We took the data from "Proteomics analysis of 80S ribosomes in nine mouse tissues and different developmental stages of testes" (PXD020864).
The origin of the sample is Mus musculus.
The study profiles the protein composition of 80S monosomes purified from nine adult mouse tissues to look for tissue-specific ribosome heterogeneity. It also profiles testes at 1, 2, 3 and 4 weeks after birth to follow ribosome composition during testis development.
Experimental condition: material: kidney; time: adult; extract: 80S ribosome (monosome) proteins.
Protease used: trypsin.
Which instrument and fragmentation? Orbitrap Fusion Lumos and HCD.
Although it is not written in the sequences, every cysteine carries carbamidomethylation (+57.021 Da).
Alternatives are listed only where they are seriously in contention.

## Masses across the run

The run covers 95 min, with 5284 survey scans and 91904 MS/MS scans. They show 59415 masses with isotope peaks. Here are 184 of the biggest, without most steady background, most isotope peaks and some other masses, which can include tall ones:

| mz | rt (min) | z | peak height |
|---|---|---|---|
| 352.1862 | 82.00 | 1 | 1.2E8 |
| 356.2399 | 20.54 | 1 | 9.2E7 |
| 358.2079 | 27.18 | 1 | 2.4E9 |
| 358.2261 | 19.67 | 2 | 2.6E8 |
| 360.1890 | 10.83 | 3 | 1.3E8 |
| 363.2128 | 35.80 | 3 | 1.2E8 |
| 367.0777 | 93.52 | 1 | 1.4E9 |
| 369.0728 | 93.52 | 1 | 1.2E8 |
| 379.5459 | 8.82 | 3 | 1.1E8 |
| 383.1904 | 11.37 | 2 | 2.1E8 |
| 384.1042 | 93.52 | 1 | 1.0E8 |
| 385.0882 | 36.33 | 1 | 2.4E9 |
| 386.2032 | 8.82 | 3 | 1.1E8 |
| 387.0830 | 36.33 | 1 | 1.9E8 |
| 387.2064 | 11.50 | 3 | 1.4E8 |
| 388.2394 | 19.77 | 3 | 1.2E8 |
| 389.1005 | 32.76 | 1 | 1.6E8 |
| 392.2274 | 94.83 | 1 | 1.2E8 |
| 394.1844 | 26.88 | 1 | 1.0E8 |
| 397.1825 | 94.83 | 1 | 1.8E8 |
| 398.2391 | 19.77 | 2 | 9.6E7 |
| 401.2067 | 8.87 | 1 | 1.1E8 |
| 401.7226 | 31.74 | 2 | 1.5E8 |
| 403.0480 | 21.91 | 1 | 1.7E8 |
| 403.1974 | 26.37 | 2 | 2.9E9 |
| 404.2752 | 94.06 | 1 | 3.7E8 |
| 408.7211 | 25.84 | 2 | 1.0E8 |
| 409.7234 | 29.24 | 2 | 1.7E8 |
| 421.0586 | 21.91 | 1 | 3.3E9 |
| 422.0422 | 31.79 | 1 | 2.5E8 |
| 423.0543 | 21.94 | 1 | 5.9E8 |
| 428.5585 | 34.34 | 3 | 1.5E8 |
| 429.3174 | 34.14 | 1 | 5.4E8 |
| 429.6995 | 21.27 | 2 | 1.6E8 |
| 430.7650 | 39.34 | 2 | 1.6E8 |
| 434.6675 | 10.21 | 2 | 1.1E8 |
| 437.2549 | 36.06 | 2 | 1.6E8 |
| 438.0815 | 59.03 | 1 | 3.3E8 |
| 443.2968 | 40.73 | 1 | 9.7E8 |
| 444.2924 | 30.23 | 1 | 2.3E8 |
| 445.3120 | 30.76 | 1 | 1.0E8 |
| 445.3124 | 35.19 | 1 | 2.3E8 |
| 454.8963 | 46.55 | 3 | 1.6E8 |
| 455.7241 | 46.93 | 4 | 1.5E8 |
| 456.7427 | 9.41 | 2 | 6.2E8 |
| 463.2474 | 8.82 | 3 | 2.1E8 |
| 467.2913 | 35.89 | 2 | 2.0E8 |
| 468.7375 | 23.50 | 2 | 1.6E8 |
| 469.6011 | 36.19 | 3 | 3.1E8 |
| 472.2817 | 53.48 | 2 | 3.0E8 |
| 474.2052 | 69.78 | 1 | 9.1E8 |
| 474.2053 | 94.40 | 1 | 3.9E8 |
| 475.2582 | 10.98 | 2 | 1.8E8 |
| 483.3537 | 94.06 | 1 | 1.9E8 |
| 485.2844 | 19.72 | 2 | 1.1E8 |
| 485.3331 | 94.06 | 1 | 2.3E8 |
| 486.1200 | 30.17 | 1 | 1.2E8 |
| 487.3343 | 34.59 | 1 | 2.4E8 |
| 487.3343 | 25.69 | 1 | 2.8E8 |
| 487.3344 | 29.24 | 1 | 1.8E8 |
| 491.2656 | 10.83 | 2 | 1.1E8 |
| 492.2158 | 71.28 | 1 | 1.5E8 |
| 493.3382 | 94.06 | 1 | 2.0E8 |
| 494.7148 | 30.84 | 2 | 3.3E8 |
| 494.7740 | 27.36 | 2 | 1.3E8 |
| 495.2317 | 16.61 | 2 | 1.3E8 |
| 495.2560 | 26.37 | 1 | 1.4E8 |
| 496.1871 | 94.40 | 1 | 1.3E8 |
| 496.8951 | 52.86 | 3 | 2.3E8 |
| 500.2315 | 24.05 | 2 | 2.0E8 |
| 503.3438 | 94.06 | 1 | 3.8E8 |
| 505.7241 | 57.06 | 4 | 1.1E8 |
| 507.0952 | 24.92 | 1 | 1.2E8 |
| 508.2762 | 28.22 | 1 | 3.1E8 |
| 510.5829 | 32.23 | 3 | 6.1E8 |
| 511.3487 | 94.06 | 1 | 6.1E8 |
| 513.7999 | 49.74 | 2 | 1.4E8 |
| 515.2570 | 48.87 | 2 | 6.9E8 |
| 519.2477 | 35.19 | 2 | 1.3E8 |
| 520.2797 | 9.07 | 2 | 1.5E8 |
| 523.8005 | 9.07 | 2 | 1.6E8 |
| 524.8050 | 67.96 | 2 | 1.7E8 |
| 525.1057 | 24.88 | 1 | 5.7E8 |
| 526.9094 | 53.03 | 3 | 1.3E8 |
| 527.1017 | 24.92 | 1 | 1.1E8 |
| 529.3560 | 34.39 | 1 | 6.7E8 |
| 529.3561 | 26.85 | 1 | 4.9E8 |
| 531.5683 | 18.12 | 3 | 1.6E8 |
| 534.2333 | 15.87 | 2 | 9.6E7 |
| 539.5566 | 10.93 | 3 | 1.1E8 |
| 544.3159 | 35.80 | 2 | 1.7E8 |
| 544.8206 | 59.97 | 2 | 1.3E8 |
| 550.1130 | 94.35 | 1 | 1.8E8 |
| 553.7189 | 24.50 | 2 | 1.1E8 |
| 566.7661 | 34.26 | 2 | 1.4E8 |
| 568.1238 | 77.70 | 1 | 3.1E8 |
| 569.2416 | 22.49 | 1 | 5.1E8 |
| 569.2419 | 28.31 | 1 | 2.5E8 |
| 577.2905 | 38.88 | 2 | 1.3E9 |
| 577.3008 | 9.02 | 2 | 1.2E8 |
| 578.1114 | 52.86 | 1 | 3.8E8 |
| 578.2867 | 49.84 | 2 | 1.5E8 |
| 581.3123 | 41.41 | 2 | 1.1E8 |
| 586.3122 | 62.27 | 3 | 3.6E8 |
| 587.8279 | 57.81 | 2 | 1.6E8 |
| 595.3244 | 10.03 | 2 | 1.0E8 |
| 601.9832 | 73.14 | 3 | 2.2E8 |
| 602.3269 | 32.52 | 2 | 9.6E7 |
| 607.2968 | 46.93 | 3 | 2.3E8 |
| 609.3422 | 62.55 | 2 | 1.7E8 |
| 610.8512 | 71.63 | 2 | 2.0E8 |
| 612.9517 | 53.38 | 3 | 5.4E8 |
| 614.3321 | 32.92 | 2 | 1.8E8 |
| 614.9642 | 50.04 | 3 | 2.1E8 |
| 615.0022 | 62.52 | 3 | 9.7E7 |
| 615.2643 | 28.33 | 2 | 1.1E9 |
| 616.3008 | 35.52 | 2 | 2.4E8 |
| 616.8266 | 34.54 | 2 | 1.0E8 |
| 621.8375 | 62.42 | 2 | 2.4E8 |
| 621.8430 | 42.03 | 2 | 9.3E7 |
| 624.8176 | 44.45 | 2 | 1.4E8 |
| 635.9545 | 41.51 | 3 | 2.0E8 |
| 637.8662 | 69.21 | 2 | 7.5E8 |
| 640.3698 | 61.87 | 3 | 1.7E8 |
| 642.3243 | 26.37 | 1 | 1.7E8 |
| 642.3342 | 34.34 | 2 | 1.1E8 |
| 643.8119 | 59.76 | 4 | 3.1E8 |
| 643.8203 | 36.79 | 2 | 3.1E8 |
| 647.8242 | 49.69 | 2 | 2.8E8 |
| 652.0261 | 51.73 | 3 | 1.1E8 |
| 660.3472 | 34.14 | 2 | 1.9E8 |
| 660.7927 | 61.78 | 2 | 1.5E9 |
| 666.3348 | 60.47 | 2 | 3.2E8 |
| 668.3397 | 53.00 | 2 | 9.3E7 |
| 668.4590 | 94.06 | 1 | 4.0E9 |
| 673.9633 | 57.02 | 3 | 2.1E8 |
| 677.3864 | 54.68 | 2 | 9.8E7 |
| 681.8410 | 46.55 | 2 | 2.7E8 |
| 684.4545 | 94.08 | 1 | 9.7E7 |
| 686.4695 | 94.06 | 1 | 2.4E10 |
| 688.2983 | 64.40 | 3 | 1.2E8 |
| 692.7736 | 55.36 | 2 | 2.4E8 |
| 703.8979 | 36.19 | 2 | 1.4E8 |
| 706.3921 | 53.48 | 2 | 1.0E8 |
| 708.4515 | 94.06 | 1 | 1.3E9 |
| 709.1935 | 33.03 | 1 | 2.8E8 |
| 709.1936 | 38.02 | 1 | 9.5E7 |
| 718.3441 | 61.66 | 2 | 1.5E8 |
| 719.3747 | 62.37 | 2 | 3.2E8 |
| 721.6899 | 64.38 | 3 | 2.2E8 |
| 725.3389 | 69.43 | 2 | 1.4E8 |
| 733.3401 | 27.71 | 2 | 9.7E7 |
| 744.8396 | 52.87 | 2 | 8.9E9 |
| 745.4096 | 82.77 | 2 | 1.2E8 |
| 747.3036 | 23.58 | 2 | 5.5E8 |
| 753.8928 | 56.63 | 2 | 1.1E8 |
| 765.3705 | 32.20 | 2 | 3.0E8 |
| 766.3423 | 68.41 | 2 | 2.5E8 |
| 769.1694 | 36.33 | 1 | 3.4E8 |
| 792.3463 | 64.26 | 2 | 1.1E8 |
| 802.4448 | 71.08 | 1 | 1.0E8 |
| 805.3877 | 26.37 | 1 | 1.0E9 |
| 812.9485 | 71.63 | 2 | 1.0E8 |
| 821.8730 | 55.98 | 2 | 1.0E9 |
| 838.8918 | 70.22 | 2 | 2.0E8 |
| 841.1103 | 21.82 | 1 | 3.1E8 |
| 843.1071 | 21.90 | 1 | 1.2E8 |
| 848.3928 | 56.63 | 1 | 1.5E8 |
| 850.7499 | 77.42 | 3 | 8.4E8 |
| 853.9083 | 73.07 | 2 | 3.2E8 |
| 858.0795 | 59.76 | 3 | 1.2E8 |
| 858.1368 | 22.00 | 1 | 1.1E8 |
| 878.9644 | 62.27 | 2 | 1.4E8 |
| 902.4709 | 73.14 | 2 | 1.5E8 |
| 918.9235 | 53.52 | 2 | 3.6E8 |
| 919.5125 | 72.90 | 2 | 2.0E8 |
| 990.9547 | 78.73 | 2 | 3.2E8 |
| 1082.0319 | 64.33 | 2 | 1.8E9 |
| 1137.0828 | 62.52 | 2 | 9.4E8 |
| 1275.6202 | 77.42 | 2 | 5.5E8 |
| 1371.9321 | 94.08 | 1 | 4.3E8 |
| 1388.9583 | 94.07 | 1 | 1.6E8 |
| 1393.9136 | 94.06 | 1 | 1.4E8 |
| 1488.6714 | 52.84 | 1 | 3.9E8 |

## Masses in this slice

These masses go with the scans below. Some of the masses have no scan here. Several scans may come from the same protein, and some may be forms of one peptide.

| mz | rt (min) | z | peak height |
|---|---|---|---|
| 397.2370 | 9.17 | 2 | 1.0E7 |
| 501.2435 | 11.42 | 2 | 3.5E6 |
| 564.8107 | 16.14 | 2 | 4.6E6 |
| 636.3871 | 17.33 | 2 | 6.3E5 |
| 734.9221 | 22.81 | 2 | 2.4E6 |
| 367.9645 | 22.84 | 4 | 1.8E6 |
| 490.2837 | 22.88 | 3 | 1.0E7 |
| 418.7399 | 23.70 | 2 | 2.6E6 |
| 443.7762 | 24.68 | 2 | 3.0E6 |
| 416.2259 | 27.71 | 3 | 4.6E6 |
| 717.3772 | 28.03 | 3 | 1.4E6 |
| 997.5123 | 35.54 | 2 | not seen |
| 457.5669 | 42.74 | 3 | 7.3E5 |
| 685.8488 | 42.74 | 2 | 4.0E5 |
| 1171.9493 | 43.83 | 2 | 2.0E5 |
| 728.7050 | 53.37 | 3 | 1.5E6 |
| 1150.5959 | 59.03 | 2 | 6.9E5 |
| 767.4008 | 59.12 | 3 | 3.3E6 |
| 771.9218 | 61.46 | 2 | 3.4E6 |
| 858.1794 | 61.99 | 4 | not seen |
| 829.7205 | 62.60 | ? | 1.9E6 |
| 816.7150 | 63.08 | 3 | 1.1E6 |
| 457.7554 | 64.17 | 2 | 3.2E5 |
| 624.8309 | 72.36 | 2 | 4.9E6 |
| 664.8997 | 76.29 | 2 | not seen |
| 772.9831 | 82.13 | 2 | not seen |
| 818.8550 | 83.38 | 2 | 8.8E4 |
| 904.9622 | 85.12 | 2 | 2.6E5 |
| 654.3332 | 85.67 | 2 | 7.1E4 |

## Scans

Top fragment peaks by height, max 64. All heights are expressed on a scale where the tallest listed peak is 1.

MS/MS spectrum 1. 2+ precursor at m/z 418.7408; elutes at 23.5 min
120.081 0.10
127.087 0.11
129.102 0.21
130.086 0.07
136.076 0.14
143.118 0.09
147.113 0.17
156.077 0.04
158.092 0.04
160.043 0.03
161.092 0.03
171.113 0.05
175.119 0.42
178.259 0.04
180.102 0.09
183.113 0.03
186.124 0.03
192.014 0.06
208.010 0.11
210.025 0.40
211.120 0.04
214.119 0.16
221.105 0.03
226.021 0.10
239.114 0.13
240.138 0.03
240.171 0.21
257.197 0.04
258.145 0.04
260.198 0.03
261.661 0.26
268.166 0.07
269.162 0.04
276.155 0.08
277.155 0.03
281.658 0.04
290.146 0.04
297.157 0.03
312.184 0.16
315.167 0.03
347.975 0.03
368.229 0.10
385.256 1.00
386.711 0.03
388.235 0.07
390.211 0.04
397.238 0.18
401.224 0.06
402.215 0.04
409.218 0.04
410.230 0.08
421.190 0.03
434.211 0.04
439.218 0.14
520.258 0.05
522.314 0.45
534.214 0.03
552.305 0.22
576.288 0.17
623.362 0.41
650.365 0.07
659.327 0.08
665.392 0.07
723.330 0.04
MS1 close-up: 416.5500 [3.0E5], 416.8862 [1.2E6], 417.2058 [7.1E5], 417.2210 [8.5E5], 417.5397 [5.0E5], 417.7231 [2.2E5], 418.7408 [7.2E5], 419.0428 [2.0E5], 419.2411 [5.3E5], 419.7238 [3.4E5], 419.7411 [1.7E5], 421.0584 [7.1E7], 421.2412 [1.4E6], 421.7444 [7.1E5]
Ions assigned:
  175.119 y1+ +R
  385.256 y3+ +PI
  522.314 y4+ +H
  261.661 y4++
  623.362 y5+ +T
  312.184 y5++
  214.119 b2+ +[Carbamyl]-GL
  315.167 b3+ +T
  158.092 y1-NH3+
  368.229 y3-NH3+
  297.157 b3-H2O+
  434.211 b4-H2O+
  186.124 a2+
  410.230 precursor-NH3++
  211.120 internal-TH-CO
  221.105 internal-TH-H2O
  239.114 internal-TH
Match: [Carbamyl]-GLTHPIR
ID confidence: 85%

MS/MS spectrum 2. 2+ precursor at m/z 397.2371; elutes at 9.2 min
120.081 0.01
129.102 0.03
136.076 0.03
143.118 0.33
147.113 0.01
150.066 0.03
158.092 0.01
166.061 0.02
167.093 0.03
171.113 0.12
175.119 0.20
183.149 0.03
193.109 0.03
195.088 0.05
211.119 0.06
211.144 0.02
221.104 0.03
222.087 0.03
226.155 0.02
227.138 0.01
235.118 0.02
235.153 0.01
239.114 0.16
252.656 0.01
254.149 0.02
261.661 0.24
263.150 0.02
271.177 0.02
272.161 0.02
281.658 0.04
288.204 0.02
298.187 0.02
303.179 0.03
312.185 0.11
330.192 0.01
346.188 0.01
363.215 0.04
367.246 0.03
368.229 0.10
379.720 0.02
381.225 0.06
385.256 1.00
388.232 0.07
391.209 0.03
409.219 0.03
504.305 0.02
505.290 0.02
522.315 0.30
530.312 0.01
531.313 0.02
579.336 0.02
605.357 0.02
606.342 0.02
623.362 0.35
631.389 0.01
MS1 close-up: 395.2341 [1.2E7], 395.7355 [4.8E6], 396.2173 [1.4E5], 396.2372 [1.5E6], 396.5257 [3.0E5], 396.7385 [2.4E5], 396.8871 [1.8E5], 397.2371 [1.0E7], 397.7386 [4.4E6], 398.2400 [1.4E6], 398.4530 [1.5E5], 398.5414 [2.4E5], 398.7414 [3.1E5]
Relative to scan 1, this peptide measures about 43.01 Da lighter. Recurring here: that scan's y1+, y3+, y4+, y4++, y5+ and y5++. Moved by the same mass: scan 1's b2+ to 171.113, b3+ to 272.161.
Ions assigned:
  175.119 y1+ +R
  288.204 y2+ +I
  385.256 y3+ +P
  522.315 y4+ +H
  261.661 y4++
  623.362 y5+ +T
  312.185 y5++
  171.113 b2+ +GL
  272.161 b3+ +T
  409.219 b4+ +H
  158.092 y1-NH3+
  271.177 y2-NH3+
  367.246 y3-H2O+
  368.229 y3-NH3+
  504.305 y4-H2O+
  505.290 y4-NH3+
  605.357 y5-H2O+
  606.342 y5-NH3+
  303.179 y5-H2O++
  254.149 b3-H2O+
  391.209 b4-H2O+
  143.118 a2+
  381.225 a4+
  388.232 precursor-H2O++
  183.149 internal-PI-CO
  211.119 internal-TH-CO
  211.144 internal-PI
  221.104 internal-TH-H2O
  235.118 internal-HP
  239.114 internal-TH
Match: GLTHPIR
ID confidence: 99%

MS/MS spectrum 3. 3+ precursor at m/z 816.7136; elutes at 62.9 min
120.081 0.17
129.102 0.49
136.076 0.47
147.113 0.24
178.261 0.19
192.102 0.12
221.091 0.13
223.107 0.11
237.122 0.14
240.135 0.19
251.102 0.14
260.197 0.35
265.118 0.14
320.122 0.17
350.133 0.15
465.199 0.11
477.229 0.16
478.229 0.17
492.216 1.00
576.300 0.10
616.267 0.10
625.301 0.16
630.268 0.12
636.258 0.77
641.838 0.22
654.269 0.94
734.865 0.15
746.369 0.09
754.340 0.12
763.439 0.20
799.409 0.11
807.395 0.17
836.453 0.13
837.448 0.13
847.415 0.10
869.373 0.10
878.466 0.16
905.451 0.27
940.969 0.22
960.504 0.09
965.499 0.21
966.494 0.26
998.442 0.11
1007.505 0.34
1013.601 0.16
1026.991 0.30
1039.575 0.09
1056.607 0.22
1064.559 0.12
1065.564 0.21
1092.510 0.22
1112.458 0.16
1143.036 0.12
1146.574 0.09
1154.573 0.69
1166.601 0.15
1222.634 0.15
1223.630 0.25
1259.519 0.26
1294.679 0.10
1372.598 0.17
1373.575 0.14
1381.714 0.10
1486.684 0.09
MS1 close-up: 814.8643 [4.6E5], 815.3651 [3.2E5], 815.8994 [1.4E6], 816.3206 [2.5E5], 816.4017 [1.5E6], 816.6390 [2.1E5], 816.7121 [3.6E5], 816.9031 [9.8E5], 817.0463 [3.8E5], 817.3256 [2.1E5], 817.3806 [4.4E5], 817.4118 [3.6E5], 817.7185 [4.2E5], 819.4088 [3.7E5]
Ions assigned:
  147.113 y1+ +K
  799.409 y12++
  905.451 y14++ +PD
  940.969 y15++ +A
  1026.991 y17++ +GD
  1092.510 y18++ +M
  1143.036 y19++ +T
  265.118 b2+ +YT
  129.102 y1-H2O+
  237.122 a2+
  120.081 immonium F
  136.076 immonium Y
Match: YTMGDAPDFDRSQWLNEKFK
ID confidence: 90%

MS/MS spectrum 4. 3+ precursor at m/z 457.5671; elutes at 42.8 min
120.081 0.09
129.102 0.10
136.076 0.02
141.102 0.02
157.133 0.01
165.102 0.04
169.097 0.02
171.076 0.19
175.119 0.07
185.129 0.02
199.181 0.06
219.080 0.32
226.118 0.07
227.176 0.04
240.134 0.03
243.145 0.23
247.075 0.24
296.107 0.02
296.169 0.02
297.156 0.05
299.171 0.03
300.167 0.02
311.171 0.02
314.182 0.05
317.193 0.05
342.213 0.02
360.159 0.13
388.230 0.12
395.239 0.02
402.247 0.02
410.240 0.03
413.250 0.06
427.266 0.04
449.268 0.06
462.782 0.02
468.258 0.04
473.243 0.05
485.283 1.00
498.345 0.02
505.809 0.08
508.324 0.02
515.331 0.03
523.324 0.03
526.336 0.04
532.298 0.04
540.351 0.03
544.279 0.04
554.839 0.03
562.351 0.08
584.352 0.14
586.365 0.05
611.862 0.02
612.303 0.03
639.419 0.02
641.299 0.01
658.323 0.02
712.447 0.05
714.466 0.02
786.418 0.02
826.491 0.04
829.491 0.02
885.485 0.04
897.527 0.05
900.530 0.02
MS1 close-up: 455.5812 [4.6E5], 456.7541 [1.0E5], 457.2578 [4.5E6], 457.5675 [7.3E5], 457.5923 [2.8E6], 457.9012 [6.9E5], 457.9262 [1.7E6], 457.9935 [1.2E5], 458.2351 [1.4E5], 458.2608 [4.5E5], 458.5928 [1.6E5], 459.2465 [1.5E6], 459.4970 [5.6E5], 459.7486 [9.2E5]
Ions assigned:
  175.119 y1+ +R
  402.247 y3+ +LN
  515.331 y4+ +L
  586.365 y5+ +A
  714.466 y6+ +K
  829.491 y7+ +D
  900.530 y8+ +A
  532.298 y9++ +Y
  120.081 immonium F
  136.076 immonium Y
Match: FCYADKALLNR
ID confidence: 90%

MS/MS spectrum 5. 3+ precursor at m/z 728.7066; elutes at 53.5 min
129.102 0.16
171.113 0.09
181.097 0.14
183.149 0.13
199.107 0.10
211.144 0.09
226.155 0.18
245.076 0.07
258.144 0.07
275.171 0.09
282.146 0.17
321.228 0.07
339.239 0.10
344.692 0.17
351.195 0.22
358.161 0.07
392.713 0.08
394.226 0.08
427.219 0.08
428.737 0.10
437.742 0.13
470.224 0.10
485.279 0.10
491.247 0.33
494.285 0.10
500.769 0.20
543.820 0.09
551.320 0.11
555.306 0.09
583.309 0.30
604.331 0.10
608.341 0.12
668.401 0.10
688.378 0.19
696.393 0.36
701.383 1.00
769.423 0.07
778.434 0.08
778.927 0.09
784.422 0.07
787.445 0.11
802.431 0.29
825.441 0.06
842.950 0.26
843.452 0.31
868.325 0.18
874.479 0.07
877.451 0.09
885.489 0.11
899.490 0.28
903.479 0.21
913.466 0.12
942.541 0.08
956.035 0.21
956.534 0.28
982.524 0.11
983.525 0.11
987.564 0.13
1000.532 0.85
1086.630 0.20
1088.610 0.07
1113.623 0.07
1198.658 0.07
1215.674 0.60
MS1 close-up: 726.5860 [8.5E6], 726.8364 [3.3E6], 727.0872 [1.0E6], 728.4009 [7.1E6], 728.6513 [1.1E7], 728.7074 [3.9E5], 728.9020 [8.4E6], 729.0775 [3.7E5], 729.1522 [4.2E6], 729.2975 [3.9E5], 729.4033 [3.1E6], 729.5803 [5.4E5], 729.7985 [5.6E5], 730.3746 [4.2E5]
Ions assigned: none
Match: unidentified

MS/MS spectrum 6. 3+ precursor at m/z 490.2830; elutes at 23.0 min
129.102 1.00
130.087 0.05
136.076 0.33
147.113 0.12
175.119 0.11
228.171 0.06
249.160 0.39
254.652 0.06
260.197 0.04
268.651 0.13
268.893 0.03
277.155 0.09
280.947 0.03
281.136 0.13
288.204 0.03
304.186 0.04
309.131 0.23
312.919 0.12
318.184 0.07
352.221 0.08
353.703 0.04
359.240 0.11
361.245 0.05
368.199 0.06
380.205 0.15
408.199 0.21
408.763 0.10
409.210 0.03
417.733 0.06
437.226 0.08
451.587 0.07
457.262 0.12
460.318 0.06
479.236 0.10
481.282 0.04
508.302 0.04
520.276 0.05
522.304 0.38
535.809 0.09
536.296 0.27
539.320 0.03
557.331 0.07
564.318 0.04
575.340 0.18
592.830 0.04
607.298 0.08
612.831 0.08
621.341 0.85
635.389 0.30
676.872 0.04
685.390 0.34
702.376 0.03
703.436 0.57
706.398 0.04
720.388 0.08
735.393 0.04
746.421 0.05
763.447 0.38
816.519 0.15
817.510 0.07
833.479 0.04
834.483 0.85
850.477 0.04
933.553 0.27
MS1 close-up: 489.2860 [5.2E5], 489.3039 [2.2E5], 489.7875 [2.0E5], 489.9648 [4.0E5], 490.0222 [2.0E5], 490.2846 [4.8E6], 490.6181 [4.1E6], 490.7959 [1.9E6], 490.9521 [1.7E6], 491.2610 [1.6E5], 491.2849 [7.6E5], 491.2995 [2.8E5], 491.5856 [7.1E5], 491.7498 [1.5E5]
Ions assigned:
  175.119 y1+ +R
  288.204 y2+ +I
  359.240 y3+ +A
  522.304 y4+ +Y
  635.389 y5+ +I
  763.447 y6+ +Q
  834.483 y7+ +A
  933.553 y8+ +V
  535.809 y9++ +H
  564.318 y10++ +G
  592.830 y11++ +G
  621.341 y12++ +G
  685.390 y13++ +K
  457.262 y13+++
  228.171 b2+ +VK
  536.296 b6+
  268.651 b6++
  318.184 b7++ +V
  706.398 b8+ +A
  353.703 b8++
  417.733 b9++ +Q
  746.421 y6-NH3+
  612.831 y12-NH3++
  676.872 y13-NH3++
  508.302 a6+
  309.131 internal-GGGH
  136.076 immonium Y
Match: VKGGGHVAQIYAIR
ID confidence: 99%
Probable second peptide in the scan: YLKDVTLK, charge 2, m/z 490.29; its peaks: y1+ 147.113, y2+ 260.197, b2+ 277.155, y3+ 361.245, b4+ 520.276, y5+ 575.340, y6+ 703.436, y7+ 816.519, b7+ 833.479

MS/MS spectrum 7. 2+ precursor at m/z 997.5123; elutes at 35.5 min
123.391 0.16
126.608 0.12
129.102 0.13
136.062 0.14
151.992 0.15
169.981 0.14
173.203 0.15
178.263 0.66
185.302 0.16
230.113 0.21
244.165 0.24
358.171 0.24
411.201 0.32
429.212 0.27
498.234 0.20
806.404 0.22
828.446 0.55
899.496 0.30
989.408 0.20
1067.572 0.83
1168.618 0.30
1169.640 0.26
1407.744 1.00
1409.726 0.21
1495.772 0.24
Ions assigned:
  244.165 y2+ +PK
  828.446 y8+
  1067.572 y11+ +PAA
  1168.618 y12+ +T
  1407.744 y15+ +PAA
  230.113 b3+ +AAS
  429.212 b6+ +AAG
  129.102 y1-H2O+
  411.201 b6-H2O+
Match: AASAAGASPAATPAAPESGTIPK
ID confidence: 90%

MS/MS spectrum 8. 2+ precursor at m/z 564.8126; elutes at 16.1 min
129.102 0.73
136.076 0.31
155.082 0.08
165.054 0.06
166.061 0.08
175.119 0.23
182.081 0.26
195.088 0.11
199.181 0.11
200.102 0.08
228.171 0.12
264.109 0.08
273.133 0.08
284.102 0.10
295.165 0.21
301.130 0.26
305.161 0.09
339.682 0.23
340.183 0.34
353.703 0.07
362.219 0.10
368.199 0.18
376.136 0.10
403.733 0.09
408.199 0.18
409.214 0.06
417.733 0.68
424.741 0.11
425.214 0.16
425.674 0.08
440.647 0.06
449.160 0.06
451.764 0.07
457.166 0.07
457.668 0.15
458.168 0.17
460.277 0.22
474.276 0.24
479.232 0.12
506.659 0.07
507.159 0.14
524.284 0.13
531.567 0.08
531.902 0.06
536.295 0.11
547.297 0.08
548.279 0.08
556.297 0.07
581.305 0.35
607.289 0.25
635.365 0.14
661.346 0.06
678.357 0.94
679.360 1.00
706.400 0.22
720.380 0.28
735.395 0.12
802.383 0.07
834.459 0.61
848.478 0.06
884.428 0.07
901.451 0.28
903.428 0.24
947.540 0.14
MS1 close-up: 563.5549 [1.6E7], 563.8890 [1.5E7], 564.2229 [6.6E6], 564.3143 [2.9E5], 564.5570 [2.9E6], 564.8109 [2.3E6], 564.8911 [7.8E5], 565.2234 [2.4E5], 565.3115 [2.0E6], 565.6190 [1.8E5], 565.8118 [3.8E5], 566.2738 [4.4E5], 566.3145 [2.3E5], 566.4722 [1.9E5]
Against scan 6, the neutral mass is about 340.22 Da lighter. Shared peaks include scan 6's b2+, b6+, b8+, b8++ and b9++. Moved by the same mass: that scan's y4+ to 182.081 (y1+ here), y5+ to 295.165 (y2+ here).
Ions assigned:
  182.081 y1+ +Y
  295.165 y2+ +I
  901.451 y9+
  228.171 b2+ +VK
  536.295 b6+
  635.365 b7+ +V
  706.400 b8+ +A
  353.703 b8++
  834.459 b9+ +Q
  417.733 b9++
  947.540 b10+ +I
  474.276 b10++
  884.428 y9-NH3+
  556.297 precursor-NH3++
  136.076 immonium Y
Match: VKGGGHVAQIY
ID confidence: 99%

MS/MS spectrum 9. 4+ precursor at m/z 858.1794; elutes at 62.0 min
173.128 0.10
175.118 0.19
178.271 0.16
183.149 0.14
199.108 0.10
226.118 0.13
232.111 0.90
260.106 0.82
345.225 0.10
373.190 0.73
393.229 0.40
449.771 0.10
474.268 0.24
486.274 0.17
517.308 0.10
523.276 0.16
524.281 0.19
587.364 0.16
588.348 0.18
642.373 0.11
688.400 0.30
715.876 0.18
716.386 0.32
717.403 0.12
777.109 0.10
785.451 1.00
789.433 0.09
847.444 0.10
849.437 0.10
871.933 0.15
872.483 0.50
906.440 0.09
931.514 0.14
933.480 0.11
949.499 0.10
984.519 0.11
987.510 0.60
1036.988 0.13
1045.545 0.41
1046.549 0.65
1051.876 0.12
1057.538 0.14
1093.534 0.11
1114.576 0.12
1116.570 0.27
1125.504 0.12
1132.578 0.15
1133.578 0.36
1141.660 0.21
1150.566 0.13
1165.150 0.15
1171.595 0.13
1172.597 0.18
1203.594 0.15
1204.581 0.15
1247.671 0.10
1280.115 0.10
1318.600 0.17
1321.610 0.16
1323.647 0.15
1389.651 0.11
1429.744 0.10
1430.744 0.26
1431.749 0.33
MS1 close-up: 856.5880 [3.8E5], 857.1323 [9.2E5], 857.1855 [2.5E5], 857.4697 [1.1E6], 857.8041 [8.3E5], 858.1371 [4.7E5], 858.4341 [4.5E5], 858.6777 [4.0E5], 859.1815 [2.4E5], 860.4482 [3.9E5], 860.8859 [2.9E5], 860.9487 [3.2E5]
Ions assigned:
  175.118 y1+ +R
  345.225 y3+ +AV
  474.268 y4+ +E
  688.400 y6+ +TI
  785.451 y7+ +P
  393.229 y7++
  872.483 y8+ +S
  987.510 y9+ +D
  1203.594 y11+ +SE
  1389.651 y13+ +AD
  1057.538 y30+++
  260.106 b2+ +CV
  373.190 b3+ +L
  486.274 b4+ +I
  789.433 b7+ +FGV
  933.480 b17-NH3++
  232.111 a2+
  199.108 internal-PT
Match: CVLIFGVPSRVPKDEQGSAADSEDSPTIEAVR
ID confidence: 90%

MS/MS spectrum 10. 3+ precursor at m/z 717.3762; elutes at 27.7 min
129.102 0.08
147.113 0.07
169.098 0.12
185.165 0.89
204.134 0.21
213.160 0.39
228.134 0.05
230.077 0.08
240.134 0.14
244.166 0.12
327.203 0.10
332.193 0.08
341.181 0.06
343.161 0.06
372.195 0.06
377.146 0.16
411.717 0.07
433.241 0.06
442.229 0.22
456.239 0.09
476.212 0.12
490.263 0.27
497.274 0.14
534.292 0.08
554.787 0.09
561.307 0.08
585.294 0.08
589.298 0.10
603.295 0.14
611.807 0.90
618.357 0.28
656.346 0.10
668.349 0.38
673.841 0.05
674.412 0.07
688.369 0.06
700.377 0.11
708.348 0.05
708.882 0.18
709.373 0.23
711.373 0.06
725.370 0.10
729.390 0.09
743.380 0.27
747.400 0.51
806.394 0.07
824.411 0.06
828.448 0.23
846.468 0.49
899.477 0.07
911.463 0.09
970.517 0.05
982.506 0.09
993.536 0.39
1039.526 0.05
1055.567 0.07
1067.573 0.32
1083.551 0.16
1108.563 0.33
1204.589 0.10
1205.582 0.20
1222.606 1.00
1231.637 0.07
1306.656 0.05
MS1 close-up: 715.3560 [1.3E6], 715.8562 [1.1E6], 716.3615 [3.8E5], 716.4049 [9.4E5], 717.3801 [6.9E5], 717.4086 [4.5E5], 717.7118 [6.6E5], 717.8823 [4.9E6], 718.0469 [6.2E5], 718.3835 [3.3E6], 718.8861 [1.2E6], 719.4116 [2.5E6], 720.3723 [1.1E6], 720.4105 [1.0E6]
Compared with scan 7, this peptide measures about 156.10 Da heavier. The peaks in common include scan 7's y2+, y8+ and y11+.
Ions assigned:
  147.113 y1+ +K
  244.166 y2+ +P
  828.448 y8+
  899.477 y9+ +A
  970.517 y10+ +A
  1067.573 y11+ +P
  534.292 y11++
  656.346 b8+
  743.380 b9+ +S
  372.195 b9++
  911.463 b11+ +PA
  456.239 b11++
  982.506 b12+ +A
  1083.551 b13+ +T
  129.102 y1-H2O+
  725.370 b9-H2O+
  411.717 b10-H2O++
  711.373 precursor-H2O+++
  240.134 internal-PAA
  341.181 internal-PAAT
Match: RAASAAGASPAATPAAPESGTIPK
ID confidence: 90%
Probable second peptide in the scan: VINDFVEKGTQGK, charge 2, m/z 717.88; its peaks: y2+ 204.134, b2+ 213.160, b3+ 327.203, y3+ 332.193, y4+ 433.241, b4+ 442.229, y5+ 490.263, b5+ 589.298, y6+ 618.357, b6+ 688.369, y7+ 747.400, y8+ 846.468, y9+ 993.536, y10+ 1108.563, y11+ 1222.606, b11+ 1231.637

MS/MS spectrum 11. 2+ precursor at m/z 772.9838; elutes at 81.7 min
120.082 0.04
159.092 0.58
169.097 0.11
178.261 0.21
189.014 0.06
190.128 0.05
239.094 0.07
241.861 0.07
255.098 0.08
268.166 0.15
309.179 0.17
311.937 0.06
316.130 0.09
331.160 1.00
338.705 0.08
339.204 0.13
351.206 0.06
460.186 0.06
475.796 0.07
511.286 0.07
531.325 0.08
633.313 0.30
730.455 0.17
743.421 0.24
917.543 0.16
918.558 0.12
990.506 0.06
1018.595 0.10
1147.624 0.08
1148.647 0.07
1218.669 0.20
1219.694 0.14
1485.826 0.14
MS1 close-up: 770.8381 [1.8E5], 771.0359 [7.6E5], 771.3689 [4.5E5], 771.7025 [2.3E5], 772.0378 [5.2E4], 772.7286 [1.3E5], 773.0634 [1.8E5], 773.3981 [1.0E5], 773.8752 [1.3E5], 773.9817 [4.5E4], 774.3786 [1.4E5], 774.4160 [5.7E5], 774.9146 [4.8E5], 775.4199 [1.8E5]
Ions assigned: none
Match: not identified

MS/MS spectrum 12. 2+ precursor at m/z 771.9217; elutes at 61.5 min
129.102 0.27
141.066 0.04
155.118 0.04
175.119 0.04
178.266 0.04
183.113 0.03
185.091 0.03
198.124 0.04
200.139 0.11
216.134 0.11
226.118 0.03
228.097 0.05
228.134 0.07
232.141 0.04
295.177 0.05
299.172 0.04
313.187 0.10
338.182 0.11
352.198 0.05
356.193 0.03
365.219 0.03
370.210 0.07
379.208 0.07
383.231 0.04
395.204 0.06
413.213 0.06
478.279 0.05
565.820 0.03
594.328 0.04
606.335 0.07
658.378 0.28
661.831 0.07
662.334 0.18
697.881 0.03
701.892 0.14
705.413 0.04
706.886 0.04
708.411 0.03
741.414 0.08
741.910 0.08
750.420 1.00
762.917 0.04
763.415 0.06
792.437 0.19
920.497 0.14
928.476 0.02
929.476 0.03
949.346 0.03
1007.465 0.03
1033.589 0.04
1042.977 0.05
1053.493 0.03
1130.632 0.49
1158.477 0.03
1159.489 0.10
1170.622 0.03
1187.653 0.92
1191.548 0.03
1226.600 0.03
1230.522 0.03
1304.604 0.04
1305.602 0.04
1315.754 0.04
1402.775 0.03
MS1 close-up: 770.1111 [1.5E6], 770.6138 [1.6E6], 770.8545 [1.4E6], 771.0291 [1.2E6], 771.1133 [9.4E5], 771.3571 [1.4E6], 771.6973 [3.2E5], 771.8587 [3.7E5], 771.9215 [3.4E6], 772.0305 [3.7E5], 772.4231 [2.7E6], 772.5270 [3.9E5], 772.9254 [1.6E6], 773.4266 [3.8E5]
Ions assigned:
  175.119 y1+ +R
  232.141 y2+ +G
  379.208 y3+ +F
  478.279 y4+ +V
  606.335 y5+ +Q
  792.437 y7+ +SV
  920.497 y8+ +Q
  1033.589 y9+ +L
  1130.632 y10+ +P
  565.820 y10++
  1187.653 y11+ +G
  594.328 y11++
  1315.754 y12+ +K
  658.378 y12++
  1402.775 y13+ +S
  701.892 y13++
  141.066 b1+ +[Carbamyl]-P
  228.097 b2+ +S
  356.193 b3+ +K
  413.213 b4+ +G
  1170.622 y11-NH3+
  338.182 b3-H2O+
  395.204 b4-H2O+
  762.917 precursor-H2O++
  763.415 precursor-NH3++
  198.124 internal-SK-H2O
  200.139 internal-VQ-CO
  216.134 internal-SK
  228.134 internal-VQ
  370.210 internal-SKGP
Match: [Carbamyl]-PSKGPLQSVQVFGR
ID confidence: 85%

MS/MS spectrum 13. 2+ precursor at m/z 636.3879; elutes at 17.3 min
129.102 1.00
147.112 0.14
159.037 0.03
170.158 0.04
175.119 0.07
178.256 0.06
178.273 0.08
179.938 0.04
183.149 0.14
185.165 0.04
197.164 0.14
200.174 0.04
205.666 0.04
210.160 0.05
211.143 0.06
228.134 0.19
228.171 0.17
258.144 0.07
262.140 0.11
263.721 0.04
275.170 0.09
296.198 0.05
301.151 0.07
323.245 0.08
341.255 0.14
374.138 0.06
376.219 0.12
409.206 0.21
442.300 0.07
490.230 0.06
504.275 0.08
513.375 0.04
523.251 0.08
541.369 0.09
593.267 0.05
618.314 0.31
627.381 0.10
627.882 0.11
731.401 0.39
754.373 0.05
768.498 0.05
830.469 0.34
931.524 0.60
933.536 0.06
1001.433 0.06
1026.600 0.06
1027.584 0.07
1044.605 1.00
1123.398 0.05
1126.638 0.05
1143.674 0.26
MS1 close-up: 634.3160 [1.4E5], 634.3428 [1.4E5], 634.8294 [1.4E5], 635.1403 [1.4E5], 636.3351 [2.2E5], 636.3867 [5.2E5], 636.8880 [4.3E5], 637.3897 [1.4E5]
Ions assigned:
  147.112 y1+ +K
  262.140 y2+ +D
  618.314 y5+ +K[Carbamyl]NA
  731.401 y6+ +I
  830.469 y7+ +V
  442.300 b4+
  541.369 b5+ +V
  129.102 y1-H2O+
  301.151 y5-NH3++
  1027.584 y9-H2O+
  296.198 b3-H2O+
  513.375 a5+
  627.381 precursor-H2O++
  341.255 internal-KVI
  627.882 precursor-H2O++ iso1
Match: LISKVIK[Carbamyl]NADK
ID confidence: 80%

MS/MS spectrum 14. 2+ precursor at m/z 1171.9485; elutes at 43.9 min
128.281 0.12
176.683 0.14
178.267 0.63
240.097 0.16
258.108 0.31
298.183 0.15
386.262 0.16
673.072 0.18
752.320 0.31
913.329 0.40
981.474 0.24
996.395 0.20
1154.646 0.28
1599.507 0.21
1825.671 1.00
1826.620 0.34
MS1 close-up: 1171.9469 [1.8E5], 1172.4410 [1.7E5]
Ions assigned:
  752.320 y6+
  996.395 y8+ +ED
  1825.671 y15+
  913.329 y15++
  258.108 b3-H2O+
Match: SSTLEPEDEDDEEDEDTMTR
ID confidence: 60%

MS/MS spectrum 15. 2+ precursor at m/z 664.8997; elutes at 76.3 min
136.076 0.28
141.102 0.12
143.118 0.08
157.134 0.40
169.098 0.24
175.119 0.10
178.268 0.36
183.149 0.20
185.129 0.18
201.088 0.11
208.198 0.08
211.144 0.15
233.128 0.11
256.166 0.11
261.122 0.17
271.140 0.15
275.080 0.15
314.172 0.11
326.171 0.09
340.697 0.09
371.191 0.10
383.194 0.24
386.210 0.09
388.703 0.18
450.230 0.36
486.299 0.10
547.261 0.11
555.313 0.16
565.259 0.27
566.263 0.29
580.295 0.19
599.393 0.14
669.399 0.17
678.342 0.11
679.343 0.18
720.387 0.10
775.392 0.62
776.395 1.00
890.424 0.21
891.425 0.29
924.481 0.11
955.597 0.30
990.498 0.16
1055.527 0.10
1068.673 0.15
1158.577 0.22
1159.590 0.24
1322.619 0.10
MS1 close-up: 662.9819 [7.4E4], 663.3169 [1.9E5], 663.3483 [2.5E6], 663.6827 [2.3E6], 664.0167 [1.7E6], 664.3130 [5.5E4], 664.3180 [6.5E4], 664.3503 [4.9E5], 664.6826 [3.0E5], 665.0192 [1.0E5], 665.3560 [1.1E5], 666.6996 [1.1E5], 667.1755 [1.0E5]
Ions assigned:
  175.119 y1+ +R
  486.299 y4+ +PTL
  599.393 y5+ +L
  955.597 y9+
  1068.673 y10+ +L
  261.122 b2+ +YP
  233.128 a2+
  136.076 immonium Y
Match: YPLSGLVLPTLR
ID confidence: 90%

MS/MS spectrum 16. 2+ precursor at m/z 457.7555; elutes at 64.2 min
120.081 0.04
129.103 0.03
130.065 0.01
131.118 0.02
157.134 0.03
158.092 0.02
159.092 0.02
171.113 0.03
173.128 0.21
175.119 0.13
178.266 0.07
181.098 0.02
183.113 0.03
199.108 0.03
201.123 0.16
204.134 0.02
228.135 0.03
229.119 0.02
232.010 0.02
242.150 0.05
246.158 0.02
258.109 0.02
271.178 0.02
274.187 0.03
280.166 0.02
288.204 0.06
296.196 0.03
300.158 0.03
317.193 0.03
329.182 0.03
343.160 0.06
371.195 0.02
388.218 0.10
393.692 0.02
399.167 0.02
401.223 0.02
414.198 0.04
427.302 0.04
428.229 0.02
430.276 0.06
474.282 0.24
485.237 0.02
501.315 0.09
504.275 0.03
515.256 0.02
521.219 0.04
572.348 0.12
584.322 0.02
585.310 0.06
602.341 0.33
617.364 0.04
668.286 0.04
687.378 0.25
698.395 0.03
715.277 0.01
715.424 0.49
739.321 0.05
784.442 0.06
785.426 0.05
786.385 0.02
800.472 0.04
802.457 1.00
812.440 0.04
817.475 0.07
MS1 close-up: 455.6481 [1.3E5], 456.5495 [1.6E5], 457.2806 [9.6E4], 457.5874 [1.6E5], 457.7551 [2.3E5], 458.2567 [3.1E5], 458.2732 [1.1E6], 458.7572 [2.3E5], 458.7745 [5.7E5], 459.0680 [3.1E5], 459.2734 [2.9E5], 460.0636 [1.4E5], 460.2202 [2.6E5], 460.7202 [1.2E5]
Ions assigned:
  175.119 y1+ +R
  246.158 y2+ +A
  317.193 y3+ +A
  430.276 y4+ +L
  501.315 y5+ +A
  572.348 y6+ +A
  687.378 y7+ +D
  800.472 y8+ +I
  228.135 b2+ +[Carbamyl]-AI
  343.160 b3+ +D
  414.198 b4+ +A
  485.237 b5+ +A
  158.092 y1-NH3+
Match: [Carbamyl]-AIDAALAAR
ID confidence: 90%

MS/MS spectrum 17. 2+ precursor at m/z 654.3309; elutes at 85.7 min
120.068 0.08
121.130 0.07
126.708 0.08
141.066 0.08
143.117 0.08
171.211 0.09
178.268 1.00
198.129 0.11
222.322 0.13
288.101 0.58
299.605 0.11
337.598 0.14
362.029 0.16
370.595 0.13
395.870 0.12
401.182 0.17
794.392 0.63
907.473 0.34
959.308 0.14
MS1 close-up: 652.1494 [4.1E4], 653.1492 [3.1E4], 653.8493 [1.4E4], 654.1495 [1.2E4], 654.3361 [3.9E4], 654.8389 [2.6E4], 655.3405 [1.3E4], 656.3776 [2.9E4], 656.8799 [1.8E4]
Ions assigned:
  794.392 y6+
  907.473 y7+ +L
  141.066 b1+ +[Carbamyl]-P
  288.101 b2+ +M[Oxidation]
  401.182 b3+ +I
Match: [Carbamyl]-PM[Oxidation]ILGYWNVR
ID confidence: 40%

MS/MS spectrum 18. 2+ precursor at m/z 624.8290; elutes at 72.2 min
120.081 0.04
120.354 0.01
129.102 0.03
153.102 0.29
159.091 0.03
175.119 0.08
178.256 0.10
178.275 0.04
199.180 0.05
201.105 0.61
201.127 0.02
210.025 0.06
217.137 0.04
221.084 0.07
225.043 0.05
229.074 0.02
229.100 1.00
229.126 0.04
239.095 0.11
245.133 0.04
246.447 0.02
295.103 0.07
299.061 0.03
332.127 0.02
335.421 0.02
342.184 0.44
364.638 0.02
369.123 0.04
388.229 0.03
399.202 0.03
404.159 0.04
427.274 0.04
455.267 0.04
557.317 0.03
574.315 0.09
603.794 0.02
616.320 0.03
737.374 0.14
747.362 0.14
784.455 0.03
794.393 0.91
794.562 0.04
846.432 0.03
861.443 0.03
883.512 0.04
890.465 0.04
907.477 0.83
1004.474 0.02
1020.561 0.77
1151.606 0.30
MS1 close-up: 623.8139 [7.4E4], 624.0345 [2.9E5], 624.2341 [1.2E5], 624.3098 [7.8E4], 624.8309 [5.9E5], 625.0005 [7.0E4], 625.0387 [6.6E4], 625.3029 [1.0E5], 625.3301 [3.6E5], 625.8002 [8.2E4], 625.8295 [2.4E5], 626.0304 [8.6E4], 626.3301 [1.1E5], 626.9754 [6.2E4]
Ions assigned:
  175.119 y1+ +R
  388.229 y3+ +NV
  574.315 y4+ +W
  737.374 y5+ +Y
  794.393 y6+ +G
  907.477 y7+ +L
  1020.561 y8+ +I
  1151.606 y9+ +M
  229.100 b2+ +PM
  342.184 b3+ +I
  455.267 b4+ +L
  201.105 a2+
  427.274 a4+
  616.320 precursor-NH3++
  217.137 internal-MI-CO
  245.133 internal-MI
  159.091 immonium W
Match: PMILGYWNVR
ID confidence: 99%

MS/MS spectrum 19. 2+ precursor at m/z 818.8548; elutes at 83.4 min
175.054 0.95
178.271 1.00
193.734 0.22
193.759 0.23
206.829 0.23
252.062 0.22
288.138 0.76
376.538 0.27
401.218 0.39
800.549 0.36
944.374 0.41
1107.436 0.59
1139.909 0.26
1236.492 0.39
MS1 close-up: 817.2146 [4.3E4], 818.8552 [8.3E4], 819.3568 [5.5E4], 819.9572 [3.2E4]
Ions assigned:
  944.374 y8+
  1107.436 y9+ +Y
  1236.492 y10+ +E
  175.054 b1+ +[Carbamyl]-M
  288.138 b2+ +L
  401.218 b3+ +L
Match: [Carbamyl]-MLLEYTDSSYDEK
ID confidence: 40%

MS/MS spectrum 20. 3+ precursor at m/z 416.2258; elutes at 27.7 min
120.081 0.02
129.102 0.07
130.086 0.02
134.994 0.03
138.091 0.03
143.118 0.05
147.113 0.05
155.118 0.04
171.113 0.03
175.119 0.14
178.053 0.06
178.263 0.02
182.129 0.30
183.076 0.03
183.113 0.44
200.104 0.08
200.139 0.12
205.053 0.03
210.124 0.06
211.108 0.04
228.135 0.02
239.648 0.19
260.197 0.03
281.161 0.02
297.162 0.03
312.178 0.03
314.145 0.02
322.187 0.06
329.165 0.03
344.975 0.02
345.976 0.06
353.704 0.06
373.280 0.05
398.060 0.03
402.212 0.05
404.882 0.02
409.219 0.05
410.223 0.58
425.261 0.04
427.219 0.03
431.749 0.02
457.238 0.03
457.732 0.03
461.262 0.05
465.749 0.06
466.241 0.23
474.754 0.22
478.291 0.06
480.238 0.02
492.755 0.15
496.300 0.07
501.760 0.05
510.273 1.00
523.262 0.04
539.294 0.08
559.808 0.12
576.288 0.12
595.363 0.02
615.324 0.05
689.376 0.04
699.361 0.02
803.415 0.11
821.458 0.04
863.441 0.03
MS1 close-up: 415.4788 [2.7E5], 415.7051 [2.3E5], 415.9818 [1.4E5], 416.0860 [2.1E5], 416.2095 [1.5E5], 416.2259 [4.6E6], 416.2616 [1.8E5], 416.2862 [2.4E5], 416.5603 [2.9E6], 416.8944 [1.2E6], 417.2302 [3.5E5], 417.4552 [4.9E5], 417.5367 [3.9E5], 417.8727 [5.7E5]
Ions assigned:
  175.119 y1+ +R
  322.187 y2+ +F
  478.291 y3+ +R
  239.648 y3++
  297.162 y4++ +D
  353.704 y5++ +L
  474.754 y7++ +QN
  510.273 y8++ +A
  559.808 y9++ +V
  228.135 b2+ +QV
  461.262 y3-NH3+
  576.288 y4-NH3+
  689.376 y5-NH3+
  803.415 y6-NH3+
  402.212 y6-NH3++
  465.749 y7-H2O++
  466.241 y7-NH3++
  501.760 y8-NH3++
  210.124 b2-H2O+
  211.108 b2-NH3+
  281.161 b3-H2O+
  409.219 b4-H2O+
  523.262 b5-H2O+
  200.139 a2+
  410.223 precursor-H2O+++
  143.118 internal-VA-CO
  171.113 internal-VA
  200.104 internal-AQ
  314.145 internal-AQN
  120.081 immonium F
Match: QVAQNLDRFR
ID confidence: 99%
Probable second peptide in the scan: TPVEPEVAIHR, charge 3, m/z 416.56; its peaks: y2+ 312.178, y3+ 425.261, b4+ 427.219, y4+ 496.300, y5+ 595.363, y7+ 821.458

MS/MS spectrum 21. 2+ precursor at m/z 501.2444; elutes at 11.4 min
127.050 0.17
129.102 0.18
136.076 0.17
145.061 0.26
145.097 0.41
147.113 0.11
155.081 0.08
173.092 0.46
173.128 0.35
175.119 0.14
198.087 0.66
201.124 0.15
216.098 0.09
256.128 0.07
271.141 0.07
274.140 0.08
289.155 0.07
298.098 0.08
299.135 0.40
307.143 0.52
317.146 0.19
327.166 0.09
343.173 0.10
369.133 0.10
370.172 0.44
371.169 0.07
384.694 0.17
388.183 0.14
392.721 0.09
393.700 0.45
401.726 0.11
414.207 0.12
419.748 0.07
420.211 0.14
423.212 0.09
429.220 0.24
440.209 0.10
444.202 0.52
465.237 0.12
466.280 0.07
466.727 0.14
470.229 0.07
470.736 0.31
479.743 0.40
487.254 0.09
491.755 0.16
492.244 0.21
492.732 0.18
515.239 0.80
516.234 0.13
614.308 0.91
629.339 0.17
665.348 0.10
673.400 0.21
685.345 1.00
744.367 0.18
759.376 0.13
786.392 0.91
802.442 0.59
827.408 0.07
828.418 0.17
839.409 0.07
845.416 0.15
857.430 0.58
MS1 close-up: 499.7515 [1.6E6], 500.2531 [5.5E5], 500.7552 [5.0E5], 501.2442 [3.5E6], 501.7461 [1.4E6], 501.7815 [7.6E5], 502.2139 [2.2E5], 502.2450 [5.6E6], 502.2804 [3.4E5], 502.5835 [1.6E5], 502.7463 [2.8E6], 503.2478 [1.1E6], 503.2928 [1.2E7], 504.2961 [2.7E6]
Ions assigned:
  147.113 y1+ +K
  307.143 y2+ +C
  444.202 y3+ +H
  515.239 y4+ +A
  614.308 y5+ +V
  685.345 y6+ +A
  343.173 y6++
  786.392 y7+ +T
  393.700 y7++
  857.430 y8+ +A
  429.220 y8++
  145.061 b1+ +[Carbamyl]-T
  216.098 b2+ +A
  317.146 b3+ +T
  388.183 b4+ +A
  487.254 b5+ +V
  129.102 y1-H2O+
  384.694 y7-H2O++
  420.211 y8-H2O++
  198.087 b2-H2O+
  299.135 b3-H2O+
  370.172 b4-H2O+
  492.244 precursor-H2O++
  492.732 precursor-NH3++
  145.097 internal-AT-CO
  155.081 internal-AT-H2O
  173.092 internal-AT
  298.098 internal-HC
  369.133 internal-AHC
Match: [Carbamyl]-TATAVAHCK
ID confidence: 90%

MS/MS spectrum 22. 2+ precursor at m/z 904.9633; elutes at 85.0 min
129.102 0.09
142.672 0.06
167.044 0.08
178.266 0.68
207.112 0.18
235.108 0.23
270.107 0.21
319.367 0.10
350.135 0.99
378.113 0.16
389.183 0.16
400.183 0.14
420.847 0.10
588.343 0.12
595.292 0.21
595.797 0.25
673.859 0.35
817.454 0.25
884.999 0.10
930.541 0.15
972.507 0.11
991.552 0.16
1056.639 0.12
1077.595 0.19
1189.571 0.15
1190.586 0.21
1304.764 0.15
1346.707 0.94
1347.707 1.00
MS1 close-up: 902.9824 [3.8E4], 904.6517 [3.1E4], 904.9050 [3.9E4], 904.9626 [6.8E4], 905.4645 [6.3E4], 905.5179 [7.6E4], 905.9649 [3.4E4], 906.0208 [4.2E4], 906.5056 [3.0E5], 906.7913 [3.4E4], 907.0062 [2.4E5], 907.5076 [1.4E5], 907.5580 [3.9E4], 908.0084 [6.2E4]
Ions assigned:
  588.343 y5+
  817.454 y7+ +TQ
  930.541 y8+ +L
  1346.707 y12+
  673.859 y12++
  235.108 b2+ +AY
  350.135 b3+ +D
  207.112 a2+
  270.107 internal-PGD
  1347.707 y12+ iso1
Match: AYDLPGDFLTQALTQR
ID confidence: 90%

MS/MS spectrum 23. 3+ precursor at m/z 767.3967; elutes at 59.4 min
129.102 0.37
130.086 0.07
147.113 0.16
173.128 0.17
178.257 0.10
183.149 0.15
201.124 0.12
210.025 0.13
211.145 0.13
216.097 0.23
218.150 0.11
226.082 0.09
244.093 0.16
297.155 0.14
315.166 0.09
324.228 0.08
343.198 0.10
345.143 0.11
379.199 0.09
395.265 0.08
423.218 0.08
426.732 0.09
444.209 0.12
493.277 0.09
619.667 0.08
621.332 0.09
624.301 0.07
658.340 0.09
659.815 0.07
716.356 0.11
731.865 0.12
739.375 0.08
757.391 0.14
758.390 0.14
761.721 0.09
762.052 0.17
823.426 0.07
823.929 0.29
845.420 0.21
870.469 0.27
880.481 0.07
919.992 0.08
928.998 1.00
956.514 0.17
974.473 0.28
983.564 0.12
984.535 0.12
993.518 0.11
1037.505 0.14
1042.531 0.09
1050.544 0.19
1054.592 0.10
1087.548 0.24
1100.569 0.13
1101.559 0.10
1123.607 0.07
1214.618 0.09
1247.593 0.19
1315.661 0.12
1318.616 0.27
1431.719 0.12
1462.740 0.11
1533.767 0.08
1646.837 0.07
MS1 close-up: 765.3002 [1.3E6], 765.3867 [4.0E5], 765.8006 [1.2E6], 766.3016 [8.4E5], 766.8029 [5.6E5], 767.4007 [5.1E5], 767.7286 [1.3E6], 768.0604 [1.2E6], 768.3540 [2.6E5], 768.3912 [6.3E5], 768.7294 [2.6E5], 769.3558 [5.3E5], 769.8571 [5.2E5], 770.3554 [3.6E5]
Ions assigned:
  147.113 y1+ +K
  956.514 y8+
  1100.569 y10+ +GS
  1315.661 y12+ +SQ
  658.340 y12++
  1462.740 y13+ +F
  731.865 y13++
  1533.767 y14+ +A
  1646.837 y15+ +L
  823.929 y15++
  928.998 y17++ +PI
  993.518 y18++ +E
  1050.544 y19++ +N
  201.124 b2+ +VT
  315.166 b3+ +N
  444.209 b4+ +E
  129.102 y1-H2O+
  130.086 y1-NH3+
  758.390 y14-H2O++
  919.992 y17-H2O++
  297.155 b3-H2O+
  173.128 a2+
  761.721 precursor-NH3+++
  183.149 internal-PI-CO
  211.145 internal-PI
  216.097 internal-TN
  226.082 internal-NE-H2O
  244.093 internal-NE
  324.228 internal-PIL
  345.143 internal-TNE
  395.265 internal-PILA
  762.052 precursor-NH3+++ iso1
Match: VTNEPILAFSQGSPERDALQK
ID confidence: 99%

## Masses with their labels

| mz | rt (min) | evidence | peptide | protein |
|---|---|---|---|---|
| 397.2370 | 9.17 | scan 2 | GLTHPIR | Gstm1 |
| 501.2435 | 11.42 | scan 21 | [Carbamyl]-TATAVAHCK | Rps16 |
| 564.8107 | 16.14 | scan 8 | VKGGGHVAQIY | Rps16 |
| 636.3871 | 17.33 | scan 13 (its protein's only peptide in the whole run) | LISKVIK[Carbamyl]NADK (uncertain) | Eml4, if the peptide is right (rests on one peptide) |
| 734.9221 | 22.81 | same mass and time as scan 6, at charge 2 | VKGGGHVAQIYAIR | Rps16 |
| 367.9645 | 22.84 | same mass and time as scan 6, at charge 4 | VKGGGHVAQIYAIR | Rps16 |
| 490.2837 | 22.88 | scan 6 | VKGGGHVAQIYAIR | Rps16 |
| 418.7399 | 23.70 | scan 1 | [Carbamyl]-GLTHPIR | Gstm1 |
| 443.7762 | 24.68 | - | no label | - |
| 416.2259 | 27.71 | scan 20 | QVAQNLDRFR | Aldh4a1 |
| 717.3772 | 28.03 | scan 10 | RAASAAGASPAATPAAPESGTIPK | Agps |
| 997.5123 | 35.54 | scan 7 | AASAAGASPAATPAAPESGTIPK | Agps |
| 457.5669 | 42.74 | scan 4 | FCYADKALLNR | Aldh4a1 |
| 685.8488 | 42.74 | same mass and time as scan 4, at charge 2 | FCYADKALLNR | Aldh4a1 |
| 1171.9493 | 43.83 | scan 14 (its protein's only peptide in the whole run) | SSTLEPEDEDDEEDEDTMTR (uncertain) | Eva1b, if the peptide is right (rests on one peptide) |
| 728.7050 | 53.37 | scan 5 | no label | - |
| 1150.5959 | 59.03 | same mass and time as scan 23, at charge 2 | VTNEPILAFSQGSPERDALQK | Aldh4a1 |
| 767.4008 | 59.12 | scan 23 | VTNEPILAFSQGSPERDALQK | Aldh4a1 |
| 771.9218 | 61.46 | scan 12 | [Carbamyl]-PSKGPLQSVQVFGR | Rps16 |
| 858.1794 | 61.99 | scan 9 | CVLIFGVPSRVPKDEQGSAADSEDSPTIEAVR | Alad |
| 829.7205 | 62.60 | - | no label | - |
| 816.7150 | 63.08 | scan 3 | YTMGDAPDFDRSQWLNEKFK | Gstm1 |
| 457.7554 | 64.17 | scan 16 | [Carbamyl]-AIDAALAAR | Aldh4a1 |
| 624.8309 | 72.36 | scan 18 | PMILGYWNVR | Gstm1 |
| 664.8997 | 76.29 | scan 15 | YPLSGLVLPTLR | Agps |
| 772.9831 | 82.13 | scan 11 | no label | - |
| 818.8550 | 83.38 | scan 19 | [Carbamyl]-MLLEYTDSSYDEK (only a guess) | Gstm1, if the peptide is right |
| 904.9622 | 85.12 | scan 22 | AYDLPGDFLTQALTQR | Ufl1 |
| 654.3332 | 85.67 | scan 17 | [Carbamyl]-PM[Oxidation]ILGYWNVR (only a guess) | Gstm1, if the peptide is right |

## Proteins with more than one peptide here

- Scans 1, 2, 3 and 18: 3 peptides of Glutathione S-transferase Mu 1 (Gstm1, P10649). These scans cover residues 2-18 and 33-52 of its 218 residues. Scans 17 and 19 may belong here too.
- Scans 4, 16, 20 and 23: 4 peptides of Delta-1-pyrroline-5-carboxylate dehydrogenase, mitochondrial (Aldh4a1, Q8CHT0). These scans cover residues 31-51, 93-112 and 296-305 of its 562 residues.
- Scans 6, 8, 12 and 21: 4 peptides of Small ribosomal subunit protein uS9 (Rps16, P14131). These scans cover residues 2-15, 18-26 and 72-85 of its 146 residues.
- Scans 7, 10 and 15: 3 peptides of Alkyldihydroxyacetonephosphate synthase, peroxisomal (Agps, Q8C0I1). These scans cover residues 49-72 and 105-116 of its 645 residues.